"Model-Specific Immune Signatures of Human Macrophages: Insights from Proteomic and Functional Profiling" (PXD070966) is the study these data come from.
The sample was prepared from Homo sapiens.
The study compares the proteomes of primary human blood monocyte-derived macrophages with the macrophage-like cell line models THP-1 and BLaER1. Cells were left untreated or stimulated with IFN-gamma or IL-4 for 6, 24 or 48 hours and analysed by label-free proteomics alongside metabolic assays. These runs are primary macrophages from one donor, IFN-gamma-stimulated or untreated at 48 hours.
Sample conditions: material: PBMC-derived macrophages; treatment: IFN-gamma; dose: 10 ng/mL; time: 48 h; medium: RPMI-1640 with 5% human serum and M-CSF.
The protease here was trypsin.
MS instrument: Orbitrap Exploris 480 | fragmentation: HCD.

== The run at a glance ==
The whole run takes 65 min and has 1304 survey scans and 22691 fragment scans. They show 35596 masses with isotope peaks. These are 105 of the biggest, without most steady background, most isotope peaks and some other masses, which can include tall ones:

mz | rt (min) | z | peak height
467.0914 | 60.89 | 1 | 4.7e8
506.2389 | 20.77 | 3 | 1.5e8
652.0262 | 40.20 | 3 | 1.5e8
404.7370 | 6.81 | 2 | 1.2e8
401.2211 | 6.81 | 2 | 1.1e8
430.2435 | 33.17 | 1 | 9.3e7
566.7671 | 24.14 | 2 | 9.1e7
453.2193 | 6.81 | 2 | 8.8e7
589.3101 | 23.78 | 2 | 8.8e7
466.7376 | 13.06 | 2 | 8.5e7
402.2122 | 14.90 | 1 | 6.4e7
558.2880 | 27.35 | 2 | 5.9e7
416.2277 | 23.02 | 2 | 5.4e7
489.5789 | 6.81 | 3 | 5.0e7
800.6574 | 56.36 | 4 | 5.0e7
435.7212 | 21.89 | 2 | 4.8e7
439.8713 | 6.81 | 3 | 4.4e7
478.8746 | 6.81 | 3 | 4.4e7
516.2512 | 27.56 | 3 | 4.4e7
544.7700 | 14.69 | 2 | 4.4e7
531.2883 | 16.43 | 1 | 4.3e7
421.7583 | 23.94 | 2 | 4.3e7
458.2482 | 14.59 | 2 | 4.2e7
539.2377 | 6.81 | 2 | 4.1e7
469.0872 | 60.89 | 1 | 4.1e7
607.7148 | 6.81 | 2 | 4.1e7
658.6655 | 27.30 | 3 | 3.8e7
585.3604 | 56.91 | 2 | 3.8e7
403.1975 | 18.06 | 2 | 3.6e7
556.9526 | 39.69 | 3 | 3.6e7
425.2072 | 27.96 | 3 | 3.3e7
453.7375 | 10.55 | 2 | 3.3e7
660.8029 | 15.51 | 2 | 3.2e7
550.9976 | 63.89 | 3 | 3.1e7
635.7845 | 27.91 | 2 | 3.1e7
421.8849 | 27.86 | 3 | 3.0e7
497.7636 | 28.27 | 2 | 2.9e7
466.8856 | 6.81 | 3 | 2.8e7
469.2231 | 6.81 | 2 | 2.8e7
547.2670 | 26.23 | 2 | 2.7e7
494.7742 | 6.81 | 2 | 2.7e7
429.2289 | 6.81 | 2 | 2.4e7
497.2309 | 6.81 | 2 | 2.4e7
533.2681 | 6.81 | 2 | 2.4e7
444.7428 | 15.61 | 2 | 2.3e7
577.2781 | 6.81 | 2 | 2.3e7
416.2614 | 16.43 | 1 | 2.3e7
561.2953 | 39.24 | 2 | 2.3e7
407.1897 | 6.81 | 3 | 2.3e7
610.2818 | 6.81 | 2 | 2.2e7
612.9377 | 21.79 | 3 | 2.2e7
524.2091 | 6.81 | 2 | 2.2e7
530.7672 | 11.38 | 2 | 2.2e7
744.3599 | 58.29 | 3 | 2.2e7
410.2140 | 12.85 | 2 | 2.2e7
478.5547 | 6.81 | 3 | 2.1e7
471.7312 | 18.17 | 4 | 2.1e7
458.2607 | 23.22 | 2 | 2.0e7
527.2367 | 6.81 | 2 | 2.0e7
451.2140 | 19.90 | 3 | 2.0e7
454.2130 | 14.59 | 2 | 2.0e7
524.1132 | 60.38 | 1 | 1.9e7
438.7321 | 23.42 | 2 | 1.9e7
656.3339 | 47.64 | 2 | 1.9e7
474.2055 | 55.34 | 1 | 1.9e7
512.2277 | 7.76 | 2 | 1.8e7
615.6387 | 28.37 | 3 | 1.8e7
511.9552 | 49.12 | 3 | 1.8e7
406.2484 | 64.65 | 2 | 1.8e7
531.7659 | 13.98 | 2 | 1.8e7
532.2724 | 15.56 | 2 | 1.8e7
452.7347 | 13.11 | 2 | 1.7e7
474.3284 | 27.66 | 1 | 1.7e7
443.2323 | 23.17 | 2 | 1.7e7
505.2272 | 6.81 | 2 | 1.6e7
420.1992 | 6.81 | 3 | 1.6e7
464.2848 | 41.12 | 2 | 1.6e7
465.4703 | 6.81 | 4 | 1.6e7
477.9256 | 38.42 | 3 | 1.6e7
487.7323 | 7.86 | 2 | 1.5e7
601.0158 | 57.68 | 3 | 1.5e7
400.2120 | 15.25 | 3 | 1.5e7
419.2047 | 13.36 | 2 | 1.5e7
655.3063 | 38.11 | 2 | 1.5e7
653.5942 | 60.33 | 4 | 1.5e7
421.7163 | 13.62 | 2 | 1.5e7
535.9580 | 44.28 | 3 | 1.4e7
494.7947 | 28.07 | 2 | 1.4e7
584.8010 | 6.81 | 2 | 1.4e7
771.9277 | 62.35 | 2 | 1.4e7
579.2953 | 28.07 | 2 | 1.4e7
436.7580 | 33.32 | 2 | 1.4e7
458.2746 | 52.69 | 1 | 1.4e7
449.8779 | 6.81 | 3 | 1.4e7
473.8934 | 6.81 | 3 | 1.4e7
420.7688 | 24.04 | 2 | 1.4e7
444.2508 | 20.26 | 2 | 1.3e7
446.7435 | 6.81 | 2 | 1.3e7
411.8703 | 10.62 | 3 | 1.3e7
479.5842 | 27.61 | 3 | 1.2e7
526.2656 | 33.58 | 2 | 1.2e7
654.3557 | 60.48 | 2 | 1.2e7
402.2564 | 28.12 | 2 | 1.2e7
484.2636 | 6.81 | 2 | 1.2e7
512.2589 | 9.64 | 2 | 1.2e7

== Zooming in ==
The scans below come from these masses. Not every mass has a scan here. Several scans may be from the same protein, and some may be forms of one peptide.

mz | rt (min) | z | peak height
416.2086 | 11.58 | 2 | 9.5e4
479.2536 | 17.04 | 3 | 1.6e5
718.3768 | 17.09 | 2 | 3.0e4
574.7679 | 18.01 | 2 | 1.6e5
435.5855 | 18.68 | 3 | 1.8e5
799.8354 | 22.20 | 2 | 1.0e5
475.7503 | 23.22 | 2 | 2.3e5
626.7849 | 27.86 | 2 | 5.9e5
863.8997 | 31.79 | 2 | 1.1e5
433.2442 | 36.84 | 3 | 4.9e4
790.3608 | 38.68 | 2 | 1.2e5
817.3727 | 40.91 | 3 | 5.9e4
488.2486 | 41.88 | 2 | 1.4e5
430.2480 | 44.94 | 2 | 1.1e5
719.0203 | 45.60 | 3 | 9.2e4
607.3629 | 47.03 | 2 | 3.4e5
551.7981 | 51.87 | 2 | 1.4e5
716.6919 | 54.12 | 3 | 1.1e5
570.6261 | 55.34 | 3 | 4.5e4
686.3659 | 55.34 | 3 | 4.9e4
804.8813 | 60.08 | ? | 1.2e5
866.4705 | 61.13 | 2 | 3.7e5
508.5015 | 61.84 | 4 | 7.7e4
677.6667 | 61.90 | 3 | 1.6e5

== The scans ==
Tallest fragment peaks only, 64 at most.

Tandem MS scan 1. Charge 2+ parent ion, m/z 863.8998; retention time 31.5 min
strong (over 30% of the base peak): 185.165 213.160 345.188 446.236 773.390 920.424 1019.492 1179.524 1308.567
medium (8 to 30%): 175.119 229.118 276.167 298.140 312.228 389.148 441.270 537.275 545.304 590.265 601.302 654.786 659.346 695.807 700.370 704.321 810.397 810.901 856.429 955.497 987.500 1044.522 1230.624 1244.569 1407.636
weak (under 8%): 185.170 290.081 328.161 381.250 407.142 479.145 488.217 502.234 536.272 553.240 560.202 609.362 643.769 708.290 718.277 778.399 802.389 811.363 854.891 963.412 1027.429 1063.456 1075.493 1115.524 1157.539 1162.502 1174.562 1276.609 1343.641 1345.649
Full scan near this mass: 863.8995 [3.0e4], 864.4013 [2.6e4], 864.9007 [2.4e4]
Assignment: LVVEC[Carbamidomethyl]VM[Dioxidation]NNVTC[Carbamidomethyl]TR
Confidence: high, 90%
Assigned peaks:
175.119: y1
185.165: a2
213.160: b2
276.167: y2
312.228: b3
328.161: int NNV
389.148: int VEC[Carbamidomethyl]
441.270: b4
488.217: int VVEC[Carbamidomethyl]
601.302: b5
643.769: y10 2+
700.370: b6
708.290: y11 2+
854.891: prec-H2O 2+
1027.429: y8

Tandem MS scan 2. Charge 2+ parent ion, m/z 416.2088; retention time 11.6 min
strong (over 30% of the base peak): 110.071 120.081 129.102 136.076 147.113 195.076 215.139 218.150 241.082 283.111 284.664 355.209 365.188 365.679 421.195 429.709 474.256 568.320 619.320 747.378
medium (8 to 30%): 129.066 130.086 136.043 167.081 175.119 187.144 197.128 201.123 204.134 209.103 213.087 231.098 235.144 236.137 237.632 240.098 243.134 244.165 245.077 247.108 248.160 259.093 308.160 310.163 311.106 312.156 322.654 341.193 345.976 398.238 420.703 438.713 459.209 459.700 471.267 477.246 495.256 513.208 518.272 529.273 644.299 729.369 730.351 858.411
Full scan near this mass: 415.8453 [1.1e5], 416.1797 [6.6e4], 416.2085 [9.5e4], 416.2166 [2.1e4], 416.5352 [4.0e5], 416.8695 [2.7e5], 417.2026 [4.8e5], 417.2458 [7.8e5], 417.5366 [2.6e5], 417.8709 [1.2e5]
Assignment: EDIPETK
Confidence: high, 90%
Assigned peaks:
129.102: y1-H2O
130.086: y1-NH3
147.113: y1
237.632: y4 2+
245.077: b2
248.160: y2
474.256: y4
Probably co-isolated: EELEQTYHAK (3+, m/z 416.54): y2 218.150, b2 259.093, y3 355.209, y4 518.272, y5 619.320, y6 747.378

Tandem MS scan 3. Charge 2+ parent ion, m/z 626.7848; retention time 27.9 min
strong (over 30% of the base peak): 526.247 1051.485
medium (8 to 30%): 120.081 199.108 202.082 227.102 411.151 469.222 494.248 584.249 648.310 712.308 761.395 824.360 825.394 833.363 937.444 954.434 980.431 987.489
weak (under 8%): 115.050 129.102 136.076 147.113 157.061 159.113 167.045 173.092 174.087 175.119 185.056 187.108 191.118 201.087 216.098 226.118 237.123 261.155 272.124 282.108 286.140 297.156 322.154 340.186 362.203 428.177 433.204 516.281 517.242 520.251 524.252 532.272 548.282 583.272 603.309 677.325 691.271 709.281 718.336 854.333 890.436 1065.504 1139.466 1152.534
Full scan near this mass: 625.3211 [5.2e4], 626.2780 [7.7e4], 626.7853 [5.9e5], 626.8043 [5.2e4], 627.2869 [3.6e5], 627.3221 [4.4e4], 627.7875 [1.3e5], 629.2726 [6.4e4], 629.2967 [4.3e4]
Assignment: SNPEIQDFM[Oxidation]R
Confidence: very high, 99%
Assigned peaks:
120.081: immonium F
174.087: a2
175.119: y1
185.056: b2-NH3
199.108: int PE-CO
202.082: b2
227.102: int PE
282.108: b3-NH3
322.154: y2
340.186: int PEI
411.151: b4-NH3
428.177: b4
469.222: y3
494.248: y8-CH4SO 2+
517.242: y8-H2O 2+
520.251: y4-CH4SO
526.247: y8 2+
583.272: y9 2+
584.249: y4
648.310: y5-CH4SO
712.308: y5
761.395: y6-CH4SO
825.394: y6
890.436: y7-CH4SO
954.434: y7
987.489: y8-CH4SO
1051.485: y8

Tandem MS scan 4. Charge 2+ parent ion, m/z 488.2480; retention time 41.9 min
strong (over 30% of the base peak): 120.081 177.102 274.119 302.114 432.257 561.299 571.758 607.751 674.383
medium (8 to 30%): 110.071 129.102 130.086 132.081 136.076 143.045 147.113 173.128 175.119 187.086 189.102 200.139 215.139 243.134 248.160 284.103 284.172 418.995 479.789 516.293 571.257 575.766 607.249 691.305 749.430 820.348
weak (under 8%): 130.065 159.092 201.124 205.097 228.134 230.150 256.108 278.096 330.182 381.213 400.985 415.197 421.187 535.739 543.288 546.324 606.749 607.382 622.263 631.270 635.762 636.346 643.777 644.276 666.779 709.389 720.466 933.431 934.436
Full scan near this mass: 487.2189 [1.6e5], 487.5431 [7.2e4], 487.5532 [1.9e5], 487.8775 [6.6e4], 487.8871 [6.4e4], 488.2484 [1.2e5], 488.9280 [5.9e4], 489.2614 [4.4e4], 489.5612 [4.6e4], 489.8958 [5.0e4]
Assignment: DWLEGTVR
Confidence: high, 95%
Assigned peaks:
159.092: immonium W
175.119: y1
274.119: a2
284.103: b2-H2O
302.114: b2
415.197: b3
432.257: y4
543.288: y5-H2O
561.299: y5
674.383: y6

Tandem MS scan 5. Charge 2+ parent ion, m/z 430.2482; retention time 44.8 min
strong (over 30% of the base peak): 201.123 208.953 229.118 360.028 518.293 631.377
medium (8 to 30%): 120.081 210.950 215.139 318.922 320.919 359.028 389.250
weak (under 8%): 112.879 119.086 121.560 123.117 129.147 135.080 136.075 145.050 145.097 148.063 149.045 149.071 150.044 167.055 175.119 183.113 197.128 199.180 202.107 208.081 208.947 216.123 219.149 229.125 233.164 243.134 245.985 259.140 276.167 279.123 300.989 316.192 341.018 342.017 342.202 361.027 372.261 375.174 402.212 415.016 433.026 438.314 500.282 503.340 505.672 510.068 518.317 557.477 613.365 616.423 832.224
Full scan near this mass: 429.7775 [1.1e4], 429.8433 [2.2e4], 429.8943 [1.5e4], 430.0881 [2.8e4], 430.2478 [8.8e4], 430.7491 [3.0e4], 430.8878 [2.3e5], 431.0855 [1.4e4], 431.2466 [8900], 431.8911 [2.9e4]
Assignment: DLLELTR
Confidence: very high, 98%
Assigned peaks:
175.119: y1
197.128: int LT-H2O
201.123: a2
215.139: int LT
229.118: b2
243.134: int LE
259.140: y2-NH3
276.167: y2
316.192: y5 2+
342.202: b3
389.250: y3
500.282: y4-H2O
518.293: y4
613.365: y5-H2O
631.377: y5

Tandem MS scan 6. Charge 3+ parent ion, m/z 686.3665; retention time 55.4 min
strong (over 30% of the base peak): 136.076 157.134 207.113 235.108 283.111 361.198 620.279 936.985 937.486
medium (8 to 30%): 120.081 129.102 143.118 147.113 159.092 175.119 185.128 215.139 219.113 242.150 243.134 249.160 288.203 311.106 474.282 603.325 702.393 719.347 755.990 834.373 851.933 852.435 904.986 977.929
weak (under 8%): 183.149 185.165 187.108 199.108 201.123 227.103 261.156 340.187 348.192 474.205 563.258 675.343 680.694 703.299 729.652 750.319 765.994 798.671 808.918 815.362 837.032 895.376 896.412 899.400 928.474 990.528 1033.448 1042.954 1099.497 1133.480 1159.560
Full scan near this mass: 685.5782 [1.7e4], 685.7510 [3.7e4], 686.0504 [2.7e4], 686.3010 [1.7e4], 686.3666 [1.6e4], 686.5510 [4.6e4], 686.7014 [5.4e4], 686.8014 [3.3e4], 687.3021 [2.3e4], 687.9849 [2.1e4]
Assignment: AIGISNFNHLQVEM[Oxidation]ILNK
Confidence: moderate, 75%
Assigned peaks:
120.081: immonium F
129.102: y1-H2O
147.113: y1
157.134: a2
185.128: b2
242.150: b3
261.156: y2
680.694: prec-NH3 3+
851.933: y14 2+
852.435: y14 2+ iso1
904.986: y16-CH4SO 2+
928.474: y16-NH3 2+
936.985: y16 2+
937.486: y16 2+ iso1
990.528: y8

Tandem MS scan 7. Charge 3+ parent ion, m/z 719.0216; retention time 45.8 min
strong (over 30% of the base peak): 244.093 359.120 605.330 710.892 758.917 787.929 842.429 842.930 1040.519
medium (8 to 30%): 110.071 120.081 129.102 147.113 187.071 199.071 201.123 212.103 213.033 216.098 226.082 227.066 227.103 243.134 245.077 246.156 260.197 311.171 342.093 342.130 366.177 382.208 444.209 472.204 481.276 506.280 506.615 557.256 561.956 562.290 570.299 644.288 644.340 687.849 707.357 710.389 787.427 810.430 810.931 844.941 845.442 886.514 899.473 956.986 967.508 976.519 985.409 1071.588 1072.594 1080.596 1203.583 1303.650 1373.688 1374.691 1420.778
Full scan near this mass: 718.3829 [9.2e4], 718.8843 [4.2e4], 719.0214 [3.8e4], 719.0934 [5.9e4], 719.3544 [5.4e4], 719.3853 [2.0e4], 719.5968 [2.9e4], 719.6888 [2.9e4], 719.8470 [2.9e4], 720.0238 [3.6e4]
Assignment: NEDIPNVAVYPHNGM[Oxidation]IDLK
Confidence: high, 90%
Assigned peaks:
110.071: immonium H
129.102: y1-H2O
147.113: y1
216.098: a2
226.082: b2-H2O
227.066: b2-NH3
244.093: b2
260.197: y2
311.171: int PNV
342.093: b3-NH3
359.120: b3
382.208: int PNVA
444.209: a4
472.204: b4
481.276: int PNVAV
644.340: int PNVAVY
810.430: y15-CH4SO 2+
842.429: y15 2+
842.930: y15 2+ iso1
976.519: y9-CH4SO
1040.519: y9
1203.583: y10
1373.688: y12
1374.691: y12 iso1

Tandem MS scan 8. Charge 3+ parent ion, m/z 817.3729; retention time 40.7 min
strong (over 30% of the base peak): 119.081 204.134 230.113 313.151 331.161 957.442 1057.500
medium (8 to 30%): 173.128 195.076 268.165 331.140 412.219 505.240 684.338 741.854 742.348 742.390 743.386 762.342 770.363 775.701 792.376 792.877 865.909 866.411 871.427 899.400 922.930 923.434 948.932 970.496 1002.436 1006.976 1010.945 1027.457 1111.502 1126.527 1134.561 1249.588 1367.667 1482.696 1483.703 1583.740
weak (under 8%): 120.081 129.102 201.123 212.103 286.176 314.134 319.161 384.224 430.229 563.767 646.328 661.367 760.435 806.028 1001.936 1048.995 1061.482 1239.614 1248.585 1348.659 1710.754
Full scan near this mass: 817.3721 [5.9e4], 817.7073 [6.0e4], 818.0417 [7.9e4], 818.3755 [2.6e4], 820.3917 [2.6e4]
Assignment: unidentified

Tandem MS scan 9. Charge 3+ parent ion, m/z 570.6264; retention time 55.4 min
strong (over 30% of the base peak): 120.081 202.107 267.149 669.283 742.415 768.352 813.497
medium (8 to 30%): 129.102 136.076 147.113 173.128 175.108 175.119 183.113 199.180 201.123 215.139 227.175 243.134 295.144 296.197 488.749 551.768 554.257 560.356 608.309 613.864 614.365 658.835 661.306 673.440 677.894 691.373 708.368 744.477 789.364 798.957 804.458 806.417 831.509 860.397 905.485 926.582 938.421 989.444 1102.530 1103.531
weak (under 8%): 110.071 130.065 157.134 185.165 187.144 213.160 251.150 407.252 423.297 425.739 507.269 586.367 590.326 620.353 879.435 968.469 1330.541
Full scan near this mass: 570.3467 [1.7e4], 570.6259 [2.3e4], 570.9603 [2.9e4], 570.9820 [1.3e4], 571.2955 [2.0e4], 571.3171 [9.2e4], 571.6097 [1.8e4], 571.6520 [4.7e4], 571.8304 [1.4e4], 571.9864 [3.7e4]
Assignment: FFVTLLEAQADYHR
Confidence: very high, 99%
Assigned peaks:
110.071: immonium H
120.081: immonium F
136.076: immonium Y
175.119: y1
267.149: a2
295.144: b2
551.768: y9 2+
608.309: y10 2+
658.835: y11 2+
661.306: y5
708.368: y12 2+
789.364: y6
860.397: y7
989.444: y8
1102.530: y9
1103.531: y9 iso1
Probably co-isolated: LHPVILASIVDSYER (3+, m/z 571.32): b2 251.150, y4 554.257, b5 560.356, y5 669.283, b6 673.440, b7 744.477, y6 768.352, b8 831.509, y8 968.469

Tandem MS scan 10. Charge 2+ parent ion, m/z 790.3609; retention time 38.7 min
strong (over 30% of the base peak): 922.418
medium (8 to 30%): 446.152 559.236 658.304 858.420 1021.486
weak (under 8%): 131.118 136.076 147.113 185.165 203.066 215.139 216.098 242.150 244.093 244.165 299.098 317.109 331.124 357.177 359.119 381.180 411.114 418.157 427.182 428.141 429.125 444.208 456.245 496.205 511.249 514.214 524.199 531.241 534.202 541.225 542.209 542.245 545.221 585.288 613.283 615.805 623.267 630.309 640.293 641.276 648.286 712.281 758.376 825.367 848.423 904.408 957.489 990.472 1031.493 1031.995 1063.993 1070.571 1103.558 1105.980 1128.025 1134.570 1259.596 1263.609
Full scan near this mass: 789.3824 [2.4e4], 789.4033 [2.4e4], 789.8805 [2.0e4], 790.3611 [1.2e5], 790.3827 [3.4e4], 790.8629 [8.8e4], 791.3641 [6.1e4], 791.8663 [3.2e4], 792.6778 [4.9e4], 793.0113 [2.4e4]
Assignment: DSNELVPLSEDSM[Oxidation]K
Confidence: very high, 99%
Assigned peaks:
147.113: y1
203.066: b2
216.098: int NE-CO
244.093: int NE
299.098: b3-H2O
317.109: b3
331.124: int SNE
357.177: int NEL
381.180: y3
418.157: a4
428.141: b4-H2O
429.125: b4-NH3
444.208: int SNEL
446.152: b4
456.245: int NELV
496.205: y4
511.249: y9 2+
531.241: a5
541.225: b5-H2O
542.209: b5-NH3
542.245: int PLSED
559.236: b5
630.309: a6
640.293: b6-H2O
641.276: b6-NH3
648.286: y6-CH4SO
658.304: b6
712.281: y6
825.367: y7
858.420: y8-CH4SO
904.408: y8-H2O
922.418: y8
957.489: y9-CH4SO
1021.486: y9
1070.571: y10-CH4SO
1134.570: y10
1263.609: y11

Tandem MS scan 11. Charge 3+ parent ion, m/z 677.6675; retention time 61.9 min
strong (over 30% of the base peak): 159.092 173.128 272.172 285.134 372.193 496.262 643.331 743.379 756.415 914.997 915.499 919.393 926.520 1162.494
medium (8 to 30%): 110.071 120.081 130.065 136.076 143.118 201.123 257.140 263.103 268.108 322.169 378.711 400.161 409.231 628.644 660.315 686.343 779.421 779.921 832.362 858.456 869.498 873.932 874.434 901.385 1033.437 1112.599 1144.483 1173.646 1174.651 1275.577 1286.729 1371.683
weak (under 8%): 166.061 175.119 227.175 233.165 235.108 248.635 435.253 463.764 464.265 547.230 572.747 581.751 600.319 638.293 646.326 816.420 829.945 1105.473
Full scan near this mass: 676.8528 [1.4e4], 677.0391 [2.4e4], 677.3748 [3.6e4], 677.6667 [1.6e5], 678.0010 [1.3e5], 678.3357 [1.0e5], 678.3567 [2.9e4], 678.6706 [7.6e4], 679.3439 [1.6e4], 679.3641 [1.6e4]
Assignment: FHDFLGDSWGILFSHPR
Confidence: very high, 99%
Assigned peaks:
110.071: immonium H
120.081: immonium F
159.092: immonium W
175.119: y1
227.175: int IL
235.108: int FS
248.635: y4 2+
257.140: a2
263.103: int DF
272.172: y2
285.134: b2
322.169: y5 2+
378.711: y6 2+
400.161: b3
409.231: y3
435.253: y7 2+
463.764: y8 2+
464.265: y8 2+ iso1
496.262: y4
547.230: b4
572.747: b10-H2O 2+
581.751: b10 2+
600.319: y10 2+
628.644: y16 3+
638.293: b11 2+
643.331: y5
660.315: b5
686.343: y12 2+
756.415: y6
816.420: y14 2+
832.362: b7
869.498: y7
873.932: y15 2+
874.434: y15 2+ iso1
901.385: b8-H2O
919.393: b8
926.520: y8
1105.473: b9
1112.599: y9
1144.483: b10-H2O
1162.494: b10
1275.577: b11
1371.683: y12

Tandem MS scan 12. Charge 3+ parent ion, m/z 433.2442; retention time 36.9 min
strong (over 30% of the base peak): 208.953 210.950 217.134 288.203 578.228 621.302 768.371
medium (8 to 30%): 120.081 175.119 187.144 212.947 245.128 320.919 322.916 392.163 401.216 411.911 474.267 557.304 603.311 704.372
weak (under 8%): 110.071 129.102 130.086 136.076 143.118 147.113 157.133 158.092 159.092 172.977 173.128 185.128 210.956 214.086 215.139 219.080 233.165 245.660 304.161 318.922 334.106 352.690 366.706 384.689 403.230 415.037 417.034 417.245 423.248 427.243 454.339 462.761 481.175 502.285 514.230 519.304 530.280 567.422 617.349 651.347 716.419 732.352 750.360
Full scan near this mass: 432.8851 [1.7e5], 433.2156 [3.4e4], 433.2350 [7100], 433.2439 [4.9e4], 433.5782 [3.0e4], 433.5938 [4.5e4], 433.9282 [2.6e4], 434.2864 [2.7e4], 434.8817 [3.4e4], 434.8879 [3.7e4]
Assignment: M[Oxidation]LLAHVDLIEK
Confidence: high, 90%
Assigned peaks:
110.071: immonium H
129.102: y1-H2O
130.086: y1-NH3
147.113: y1
411.911: prec-CH4SO 3+
427.243: y7 2+
462.761: y8 2+
519.304: y9 2+
617.349: y5
716.419: y6

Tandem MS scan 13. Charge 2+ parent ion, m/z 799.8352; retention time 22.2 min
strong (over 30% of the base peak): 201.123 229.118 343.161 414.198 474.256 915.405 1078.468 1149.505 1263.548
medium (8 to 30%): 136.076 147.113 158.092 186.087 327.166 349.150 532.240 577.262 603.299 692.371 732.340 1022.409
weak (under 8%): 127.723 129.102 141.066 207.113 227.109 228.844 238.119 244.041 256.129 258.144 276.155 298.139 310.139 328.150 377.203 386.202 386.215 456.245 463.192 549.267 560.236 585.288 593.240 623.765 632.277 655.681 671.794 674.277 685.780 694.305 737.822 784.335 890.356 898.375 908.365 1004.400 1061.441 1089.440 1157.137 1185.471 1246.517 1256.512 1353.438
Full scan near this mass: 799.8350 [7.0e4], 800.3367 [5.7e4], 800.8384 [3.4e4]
Assignment: not identified

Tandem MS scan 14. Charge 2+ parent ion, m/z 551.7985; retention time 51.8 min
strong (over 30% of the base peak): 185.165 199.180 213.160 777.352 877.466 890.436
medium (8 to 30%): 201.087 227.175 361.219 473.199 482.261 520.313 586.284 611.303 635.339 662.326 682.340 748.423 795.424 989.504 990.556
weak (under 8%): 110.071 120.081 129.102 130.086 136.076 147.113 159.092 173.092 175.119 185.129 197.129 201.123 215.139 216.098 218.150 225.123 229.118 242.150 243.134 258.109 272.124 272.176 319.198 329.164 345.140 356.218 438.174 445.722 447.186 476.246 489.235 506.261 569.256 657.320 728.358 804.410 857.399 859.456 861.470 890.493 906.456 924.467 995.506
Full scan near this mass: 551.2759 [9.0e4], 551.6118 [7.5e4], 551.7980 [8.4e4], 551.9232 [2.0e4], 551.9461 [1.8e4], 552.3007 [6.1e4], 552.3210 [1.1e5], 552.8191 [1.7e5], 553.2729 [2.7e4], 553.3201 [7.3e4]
Assignment: LVLDWDSVR
Confidence: very high, 99%
Assigned peaks:
159.092: immonium W
175.119: y1
185.165: a2
201.123: int LD-CO
213.160: b2
229.118: int LD
361.219: y3
445.722: y7 2+
476.246: y4
662.326: y5
777.352: y6
890.436: y7
989.504: y8

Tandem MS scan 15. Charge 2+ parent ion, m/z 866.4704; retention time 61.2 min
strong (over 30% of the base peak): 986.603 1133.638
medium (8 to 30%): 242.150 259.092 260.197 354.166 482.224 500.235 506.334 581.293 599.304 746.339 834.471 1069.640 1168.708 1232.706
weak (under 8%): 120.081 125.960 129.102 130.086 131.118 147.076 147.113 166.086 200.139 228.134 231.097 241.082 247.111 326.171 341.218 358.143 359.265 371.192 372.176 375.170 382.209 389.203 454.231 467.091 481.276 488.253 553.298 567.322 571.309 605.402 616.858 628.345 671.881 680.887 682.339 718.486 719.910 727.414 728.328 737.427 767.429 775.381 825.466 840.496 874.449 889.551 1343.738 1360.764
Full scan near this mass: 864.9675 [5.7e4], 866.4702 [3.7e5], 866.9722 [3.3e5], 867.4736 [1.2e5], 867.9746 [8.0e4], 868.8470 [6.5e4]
Assignment: EELQVM[Oxidation]PGNIVFVLK
Confidence: very high, 99%
Assigned peaks:
120.081: immonium F
129.102: y1-H2O
130.086: y1-NH3
147.113: y1
200.139: int QV-CO
228.134: int QV
231.097: a2
241.082: b2-H2O
242.150: int LQ
247.111: int VM[Oxidation]
259.092: b2
260.197: y2
341.218: int LQV
354.166: b3-H2O
359.265: y3
371.192: int ELQ
372.176: b3
375.170: int QVM[Oxidation]
382.209: int PGNI
481.276: int PGNIV
482.224: b4-H2O
488.253: int LQVM[Oxidation]
500.235: b4
506.334: y4
567.322: y10 2+
571.309: a5
581.293: b5-H2O
599.304: b5
605.402: y5
616.858: y11 2+
628.345: int PGNIVF
680.887: y12 2+
682.339: b6-CH4SO
718.486: y6
728.328: b6-H2O
737.427: y13 2+
746.339: b6
834.471: prec-CH4SO 2+
889.551: y8
986.603: y9
1069.640: y10-CH4SO
1133.638: y10
1168.708: y11-CH4SO
1232.706: y11
1343.738: y12-NH3
1360.764: y12

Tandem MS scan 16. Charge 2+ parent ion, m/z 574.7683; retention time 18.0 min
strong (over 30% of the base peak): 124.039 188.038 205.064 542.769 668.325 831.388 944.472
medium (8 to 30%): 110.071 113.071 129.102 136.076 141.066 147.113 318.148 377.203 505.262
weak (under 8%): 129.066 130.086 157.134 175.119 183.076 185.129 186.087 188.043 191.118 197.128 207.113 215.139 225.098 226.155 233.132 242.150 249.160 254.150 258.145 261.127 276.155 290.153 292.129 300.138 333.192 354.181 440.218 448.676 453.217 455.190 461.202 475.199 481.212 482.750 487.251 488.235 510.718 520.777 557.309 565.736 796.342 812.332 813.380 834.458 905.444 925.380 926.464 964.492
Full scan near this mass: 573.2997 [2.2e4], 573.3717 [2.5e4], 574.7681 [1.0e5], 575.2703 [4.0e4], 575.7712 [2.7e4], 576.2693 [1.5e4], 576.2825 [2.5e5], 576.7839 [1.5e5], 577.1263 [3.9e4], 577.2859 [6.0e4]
Assignment: GM[Oxidation]LYYQTEK
Confidence: very high, 99%
Assigned peaks:
129.102: y1-H2O
130.086: y1-NH3
136.076: immonium Y
141.066: b2-CH4SO
147.113: y1
205.064: b2
233.132: int M[Oxidation]L-CO
254.150: b3-CH4SO
258.145: y2-H2O
261.127: int M[Oxidation]L
276.155: y2
290.153: a3
292.129: int YQ
300.138: b3-H2O
318.148: b3
377.203: y3
440.218: int LYY
453.217: a4
455.190: int YYQ
481.212: b4
487.251: y4-H2O
488.235: y4-NH3
505.262: y4
542.769: prec-CH4SO 2+
668.325: y5
813.380: y6-H2O
831.388: y6
926.464: y7-H2O
944.472: y7

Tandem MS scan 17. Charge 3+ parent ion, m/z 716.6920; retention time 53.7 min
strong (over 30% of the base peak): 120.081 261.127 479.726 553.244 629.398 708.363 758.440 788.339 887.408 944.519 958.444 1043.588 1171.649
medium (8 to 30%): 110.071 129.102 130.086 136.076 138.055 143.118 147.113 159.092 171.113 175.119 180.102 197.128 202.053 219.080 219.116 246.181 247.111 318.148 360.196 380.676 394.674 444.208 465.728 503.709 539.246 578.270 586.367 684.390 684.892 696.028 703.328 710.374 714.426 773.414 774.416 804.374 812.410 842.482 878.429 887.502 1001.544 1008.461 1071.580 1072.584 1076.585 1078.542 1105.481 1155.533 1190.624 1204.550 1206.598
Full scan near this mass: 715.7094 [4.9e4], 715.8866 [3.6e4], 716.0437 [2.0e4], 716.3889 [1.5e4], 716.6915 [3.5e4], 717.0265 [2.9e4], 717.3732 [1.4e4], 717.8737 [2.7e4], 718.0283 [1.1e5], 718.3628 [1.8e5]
Assignment: YM[Oxidation]HSGPVVAM[Oxidation]VWEGLNVVK
Confidence: very high, 99%
Assigned peaks:
110.071: immonium H
129.102: y1-H2O
130.086: y1-NH3
136.076: immonium Y
143.118: int VA-CO
147.113: y1
159.092: immonium W
171.113: int VA
197.128: int PV
219.080: int AM[Oxidation]
219.116: int M[Oxidation]V-CO
246.181: y2
247.111: int M[Oxidation]V
318.148: int VAM[Oxidation]
394.674: b7 2+
444.208: b8 2+
479.726: b9 2+
553.244: b10 2+
629.398: y6
758.440: y7
788.339: b7
887.408: b8
944.519: y8
958.444: b9
1043.588: y9
1105.481: b10
1190.624: y10
1204.550: b11

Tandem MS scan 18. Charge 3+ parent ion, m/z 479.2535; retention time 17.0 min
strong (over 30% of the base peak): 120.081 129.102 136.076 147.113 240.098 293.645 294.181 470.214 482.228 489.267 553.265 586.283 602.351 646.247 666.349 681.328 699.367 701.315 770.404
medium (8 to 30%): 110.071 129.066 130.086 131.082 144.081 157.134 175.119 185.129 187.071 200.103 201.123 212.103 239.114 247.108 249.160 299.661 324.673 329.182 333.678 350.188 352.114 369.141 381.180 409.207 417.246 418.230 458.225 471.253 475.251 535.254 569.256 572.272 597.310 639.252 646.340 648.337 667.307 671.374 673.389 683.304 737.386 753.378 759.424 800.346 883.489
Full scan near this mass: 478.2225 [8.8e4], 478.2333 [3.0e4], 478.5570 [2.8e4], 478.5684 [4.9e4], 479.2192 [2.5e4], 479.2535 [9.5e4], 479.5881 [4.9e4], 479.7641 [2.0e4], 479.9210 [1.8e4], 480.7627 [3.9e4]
Assignment: KAEEQLALATSM[Oxidation]K
Confidence: very high, 99%
Assigned peaks:
129.102: y1-H2O
130.086: y1-NH3
147.113: y1
157.134: int LA-CO
185.129: int LA
293.645: b5 2+
324.673: y6-H2O 2+
329.182: b3
333.678: y6 2+
350.188: b6 2+
381.180: y3
418.230: y4-CH4SO
458.225: b4
482.228: y4
489.267: y5-CH4SO
535.254: y5-H2O
553.265: y5
569.256: b5-NH3
586.283: b5
602.351: y6-CH4SO
648.337: y6-H2O
666.349: y6
671.374: a6
673.389: y7-CH4SO
699.367: b6
737.386: y7
753.378: b7-NH3
770.404: b7
883.489: b8

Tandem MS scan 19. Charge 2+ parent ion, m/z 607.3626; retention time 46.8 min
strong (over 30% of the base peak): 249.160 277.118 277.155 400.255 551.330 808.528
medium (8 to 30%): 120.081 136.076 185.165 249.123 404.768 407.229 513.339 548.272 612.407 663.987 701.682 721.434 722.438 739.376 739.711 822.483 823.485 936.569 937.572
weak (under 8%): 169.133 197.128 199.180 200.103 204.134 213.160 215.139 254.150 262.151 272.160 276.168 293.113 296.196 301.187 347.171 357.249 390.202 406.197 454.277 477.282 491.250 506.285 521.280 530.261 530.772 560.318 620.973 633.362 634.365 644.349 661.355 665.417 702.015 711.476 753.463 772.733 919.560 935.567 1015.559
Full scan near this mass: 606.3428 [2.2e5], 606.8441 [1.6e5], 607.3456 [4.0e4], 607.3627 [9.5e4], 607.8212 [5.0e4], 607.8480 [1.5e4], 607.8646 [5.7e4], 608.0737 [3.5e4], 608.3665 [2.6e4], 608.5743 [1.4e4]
Assignment: LYEPVVIPVGK
Confidence: very high, 99%
Assigned peaks:
136.076: immonium Y
204.134: y2
249.160: a2
254.150: int PVG
277.155: b2
296.196: int PVV
400.255: y4
404.768: y8 2+
406.197: b3
513.339: y5
612.407: y6
711.476: y7
808.528: y8
919.560: y9-H2O
937.572: y9

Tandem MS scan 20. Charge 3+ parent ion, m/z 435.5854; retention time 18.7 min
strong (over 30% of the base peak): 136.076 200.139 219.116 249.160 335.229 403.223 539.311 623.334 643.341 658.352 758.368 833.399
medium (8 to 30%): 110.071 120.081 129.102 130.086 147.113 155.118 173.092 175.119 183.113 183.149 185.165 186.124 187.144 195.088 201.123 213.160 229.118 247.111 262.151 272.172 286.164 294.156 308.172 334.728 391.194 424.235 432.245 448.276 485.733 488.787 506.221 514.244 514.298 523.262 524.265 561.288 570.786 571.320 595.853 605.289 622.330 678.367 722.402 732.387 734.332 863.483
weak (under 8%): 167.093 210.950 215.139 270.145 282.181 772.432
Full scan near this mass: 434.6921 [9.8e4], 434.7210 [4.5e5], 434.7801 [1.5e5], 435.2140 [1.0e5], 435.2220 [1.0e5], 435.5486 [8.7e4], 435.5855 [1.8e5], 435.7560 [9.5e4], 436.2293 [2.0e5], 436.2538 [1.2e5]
Assignment: NLTIK[Carbamidomethyl]TESTLK
Confidence: high, 90%
Assigned peaks:
129.102: y1-H2O
130.086: y1-NH3
147.113: y1
200.139: a2
432.245: y7 2+
448.276: y4
488.787: y8 2+
539.311: y9 2+
595.853: y10 2+
678.367: y6
863.483: y7

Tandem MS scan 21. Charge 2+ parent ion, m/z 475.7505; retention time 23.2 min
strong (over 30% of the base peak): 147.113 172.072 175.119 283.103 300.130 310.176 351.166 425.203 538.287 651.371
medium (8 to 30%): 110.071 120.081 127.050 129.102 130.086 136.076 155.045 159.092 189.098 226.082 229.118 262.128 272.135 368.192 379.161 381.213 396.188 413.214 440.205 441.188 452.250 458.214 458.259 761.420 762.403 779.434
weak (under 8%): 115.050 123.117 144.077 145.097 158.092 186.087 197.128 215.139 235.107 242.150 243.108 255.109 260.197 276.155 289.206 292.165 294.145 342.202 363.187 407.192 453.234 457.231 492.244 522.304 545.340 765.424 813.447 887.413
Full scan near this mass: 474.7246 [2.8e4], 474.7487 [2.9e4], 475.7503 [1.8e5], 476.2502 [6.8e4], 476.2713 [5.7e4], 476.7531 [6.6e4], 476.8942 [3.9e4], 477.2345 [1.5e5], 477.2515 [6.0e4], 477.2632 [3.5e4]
Assignment: GNQLIDYK
Confidence: very high, 99%
Assigned peaks:
129.102: y1-H2O
130.086: y1-NH3
136.076: immonium Y
144.077: a2
147.113: y1
155.045: b2-NH3
172.072: b2
229.118: int ID
242.150: int QL
243.108: int NQ
272.135: a3
283.103: b3-NH3
292.165: y2-H2O
300.130: b3
310.176: y2
342.202: int LID
381.213: y6-H2O 2+
396.188: b4-NH3
407.192: y3-H2O
413.214: b4
425.203: y3
538.287: y4
651.371: y5
761.420: y6-H2O
762.403: y6-NH3
779.434: y6

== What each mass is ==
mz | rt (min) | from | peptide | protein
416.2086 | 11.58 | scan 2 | EDIPETK | NMI
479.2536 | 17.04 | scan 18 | KAEEQLALATSM[Oxidation]K | NCF2
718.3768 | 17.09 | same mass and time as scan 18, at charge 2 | KAEEQLALATSM[Oxidation]K | NCF2
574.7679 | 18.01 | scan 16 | GM[Oxidation]LYYQTEK | NCF2
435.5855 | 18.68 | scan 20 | NLTIK[Carbamidomethyl]TESTLK | FABP5 (or a close relative)
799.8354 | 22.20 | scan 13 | unknown | -
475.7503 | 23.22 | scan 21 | GNQLIDYK | NCF2
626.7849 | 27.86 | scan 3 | SNPEIQDFM[Oxidation]R | HEXA
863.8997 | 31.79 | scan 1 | LVVEC[Carbamidomethyl]VM[Dioxidation]NNVTC[Carbamidomethyl]TR | FABP5
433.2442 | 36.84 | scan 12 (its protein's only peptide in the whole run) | M[Oxidation]LLAHVDLIEK | POLR2L (rests on one peptide)
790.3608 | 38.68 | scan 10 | DSNELVPLSEDSM[Oxidation]K | NCF2
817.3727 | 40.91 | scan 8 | unknown | -
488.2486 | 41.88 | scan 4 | DWLEGTVR | NCF4
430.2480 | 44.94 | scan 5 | DLLELTR | NCF4
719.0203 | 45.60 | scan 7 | NEDIPNVAVYPHNGM[Oxidation]IDLK | ATP1B3
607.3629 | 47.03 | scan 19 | LYEPVVIPVGK | NCF2
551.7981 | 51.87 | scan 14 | LVLDWDSVR | ARHGAP17
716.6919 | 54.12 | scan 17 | YM[Oxidation]HSGPVVAM[Oxidation]VWEGLNVVK | a variant or close relative of NME2
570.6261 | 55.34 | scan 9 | FFVTLLEAQADYHR | ARHGAP17
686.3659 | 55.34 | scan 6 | AIGISNFNHLQVEM[Oxidation]ILNK (uncertain) | AKR1B1, if the peptide is right
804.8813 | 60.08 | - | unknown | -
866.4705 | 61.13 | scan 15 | EELQVM[Oxidation]PGNIVFVLK | NCF2
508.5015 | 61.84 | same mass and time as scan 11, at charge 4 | FHDFLGDSWGILFSHPR | PRDX6
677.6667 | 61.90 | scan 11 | FHDFLGDSWGILFSHPR | PRDX6

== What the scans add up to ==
- Scans 1 and 20: 2 peptides of Fatty acid-binding protein 5 (FABP5, Q01469). These scans cover residues 51-61 and 116-129 of its 135 residues. 1 of the peptides could also come from a close relative.
- Scans 4 and 5: 2 peptides of Neutrophil cytosol factor 4 (NCF4, Q15080). These scans cover residues 206-213 and 269-275 of its 339 residues.
- Scans 9 and 14: 2 peptides of Rho GTPase-activating protein 17 (ARHGAP17, Q68EM7). These scans cover residues 144-152 and 211-224 of its 881 residues.
- Scans 10, 15, 16, 18, 19 and 21: 6 peptides of Neutrophil cytosol factor 2 (NCF2, P19878). These scans cover residues 78-86, 103-110, 139-151, 171-181, 257-271 and 398-411 of its 526 residues.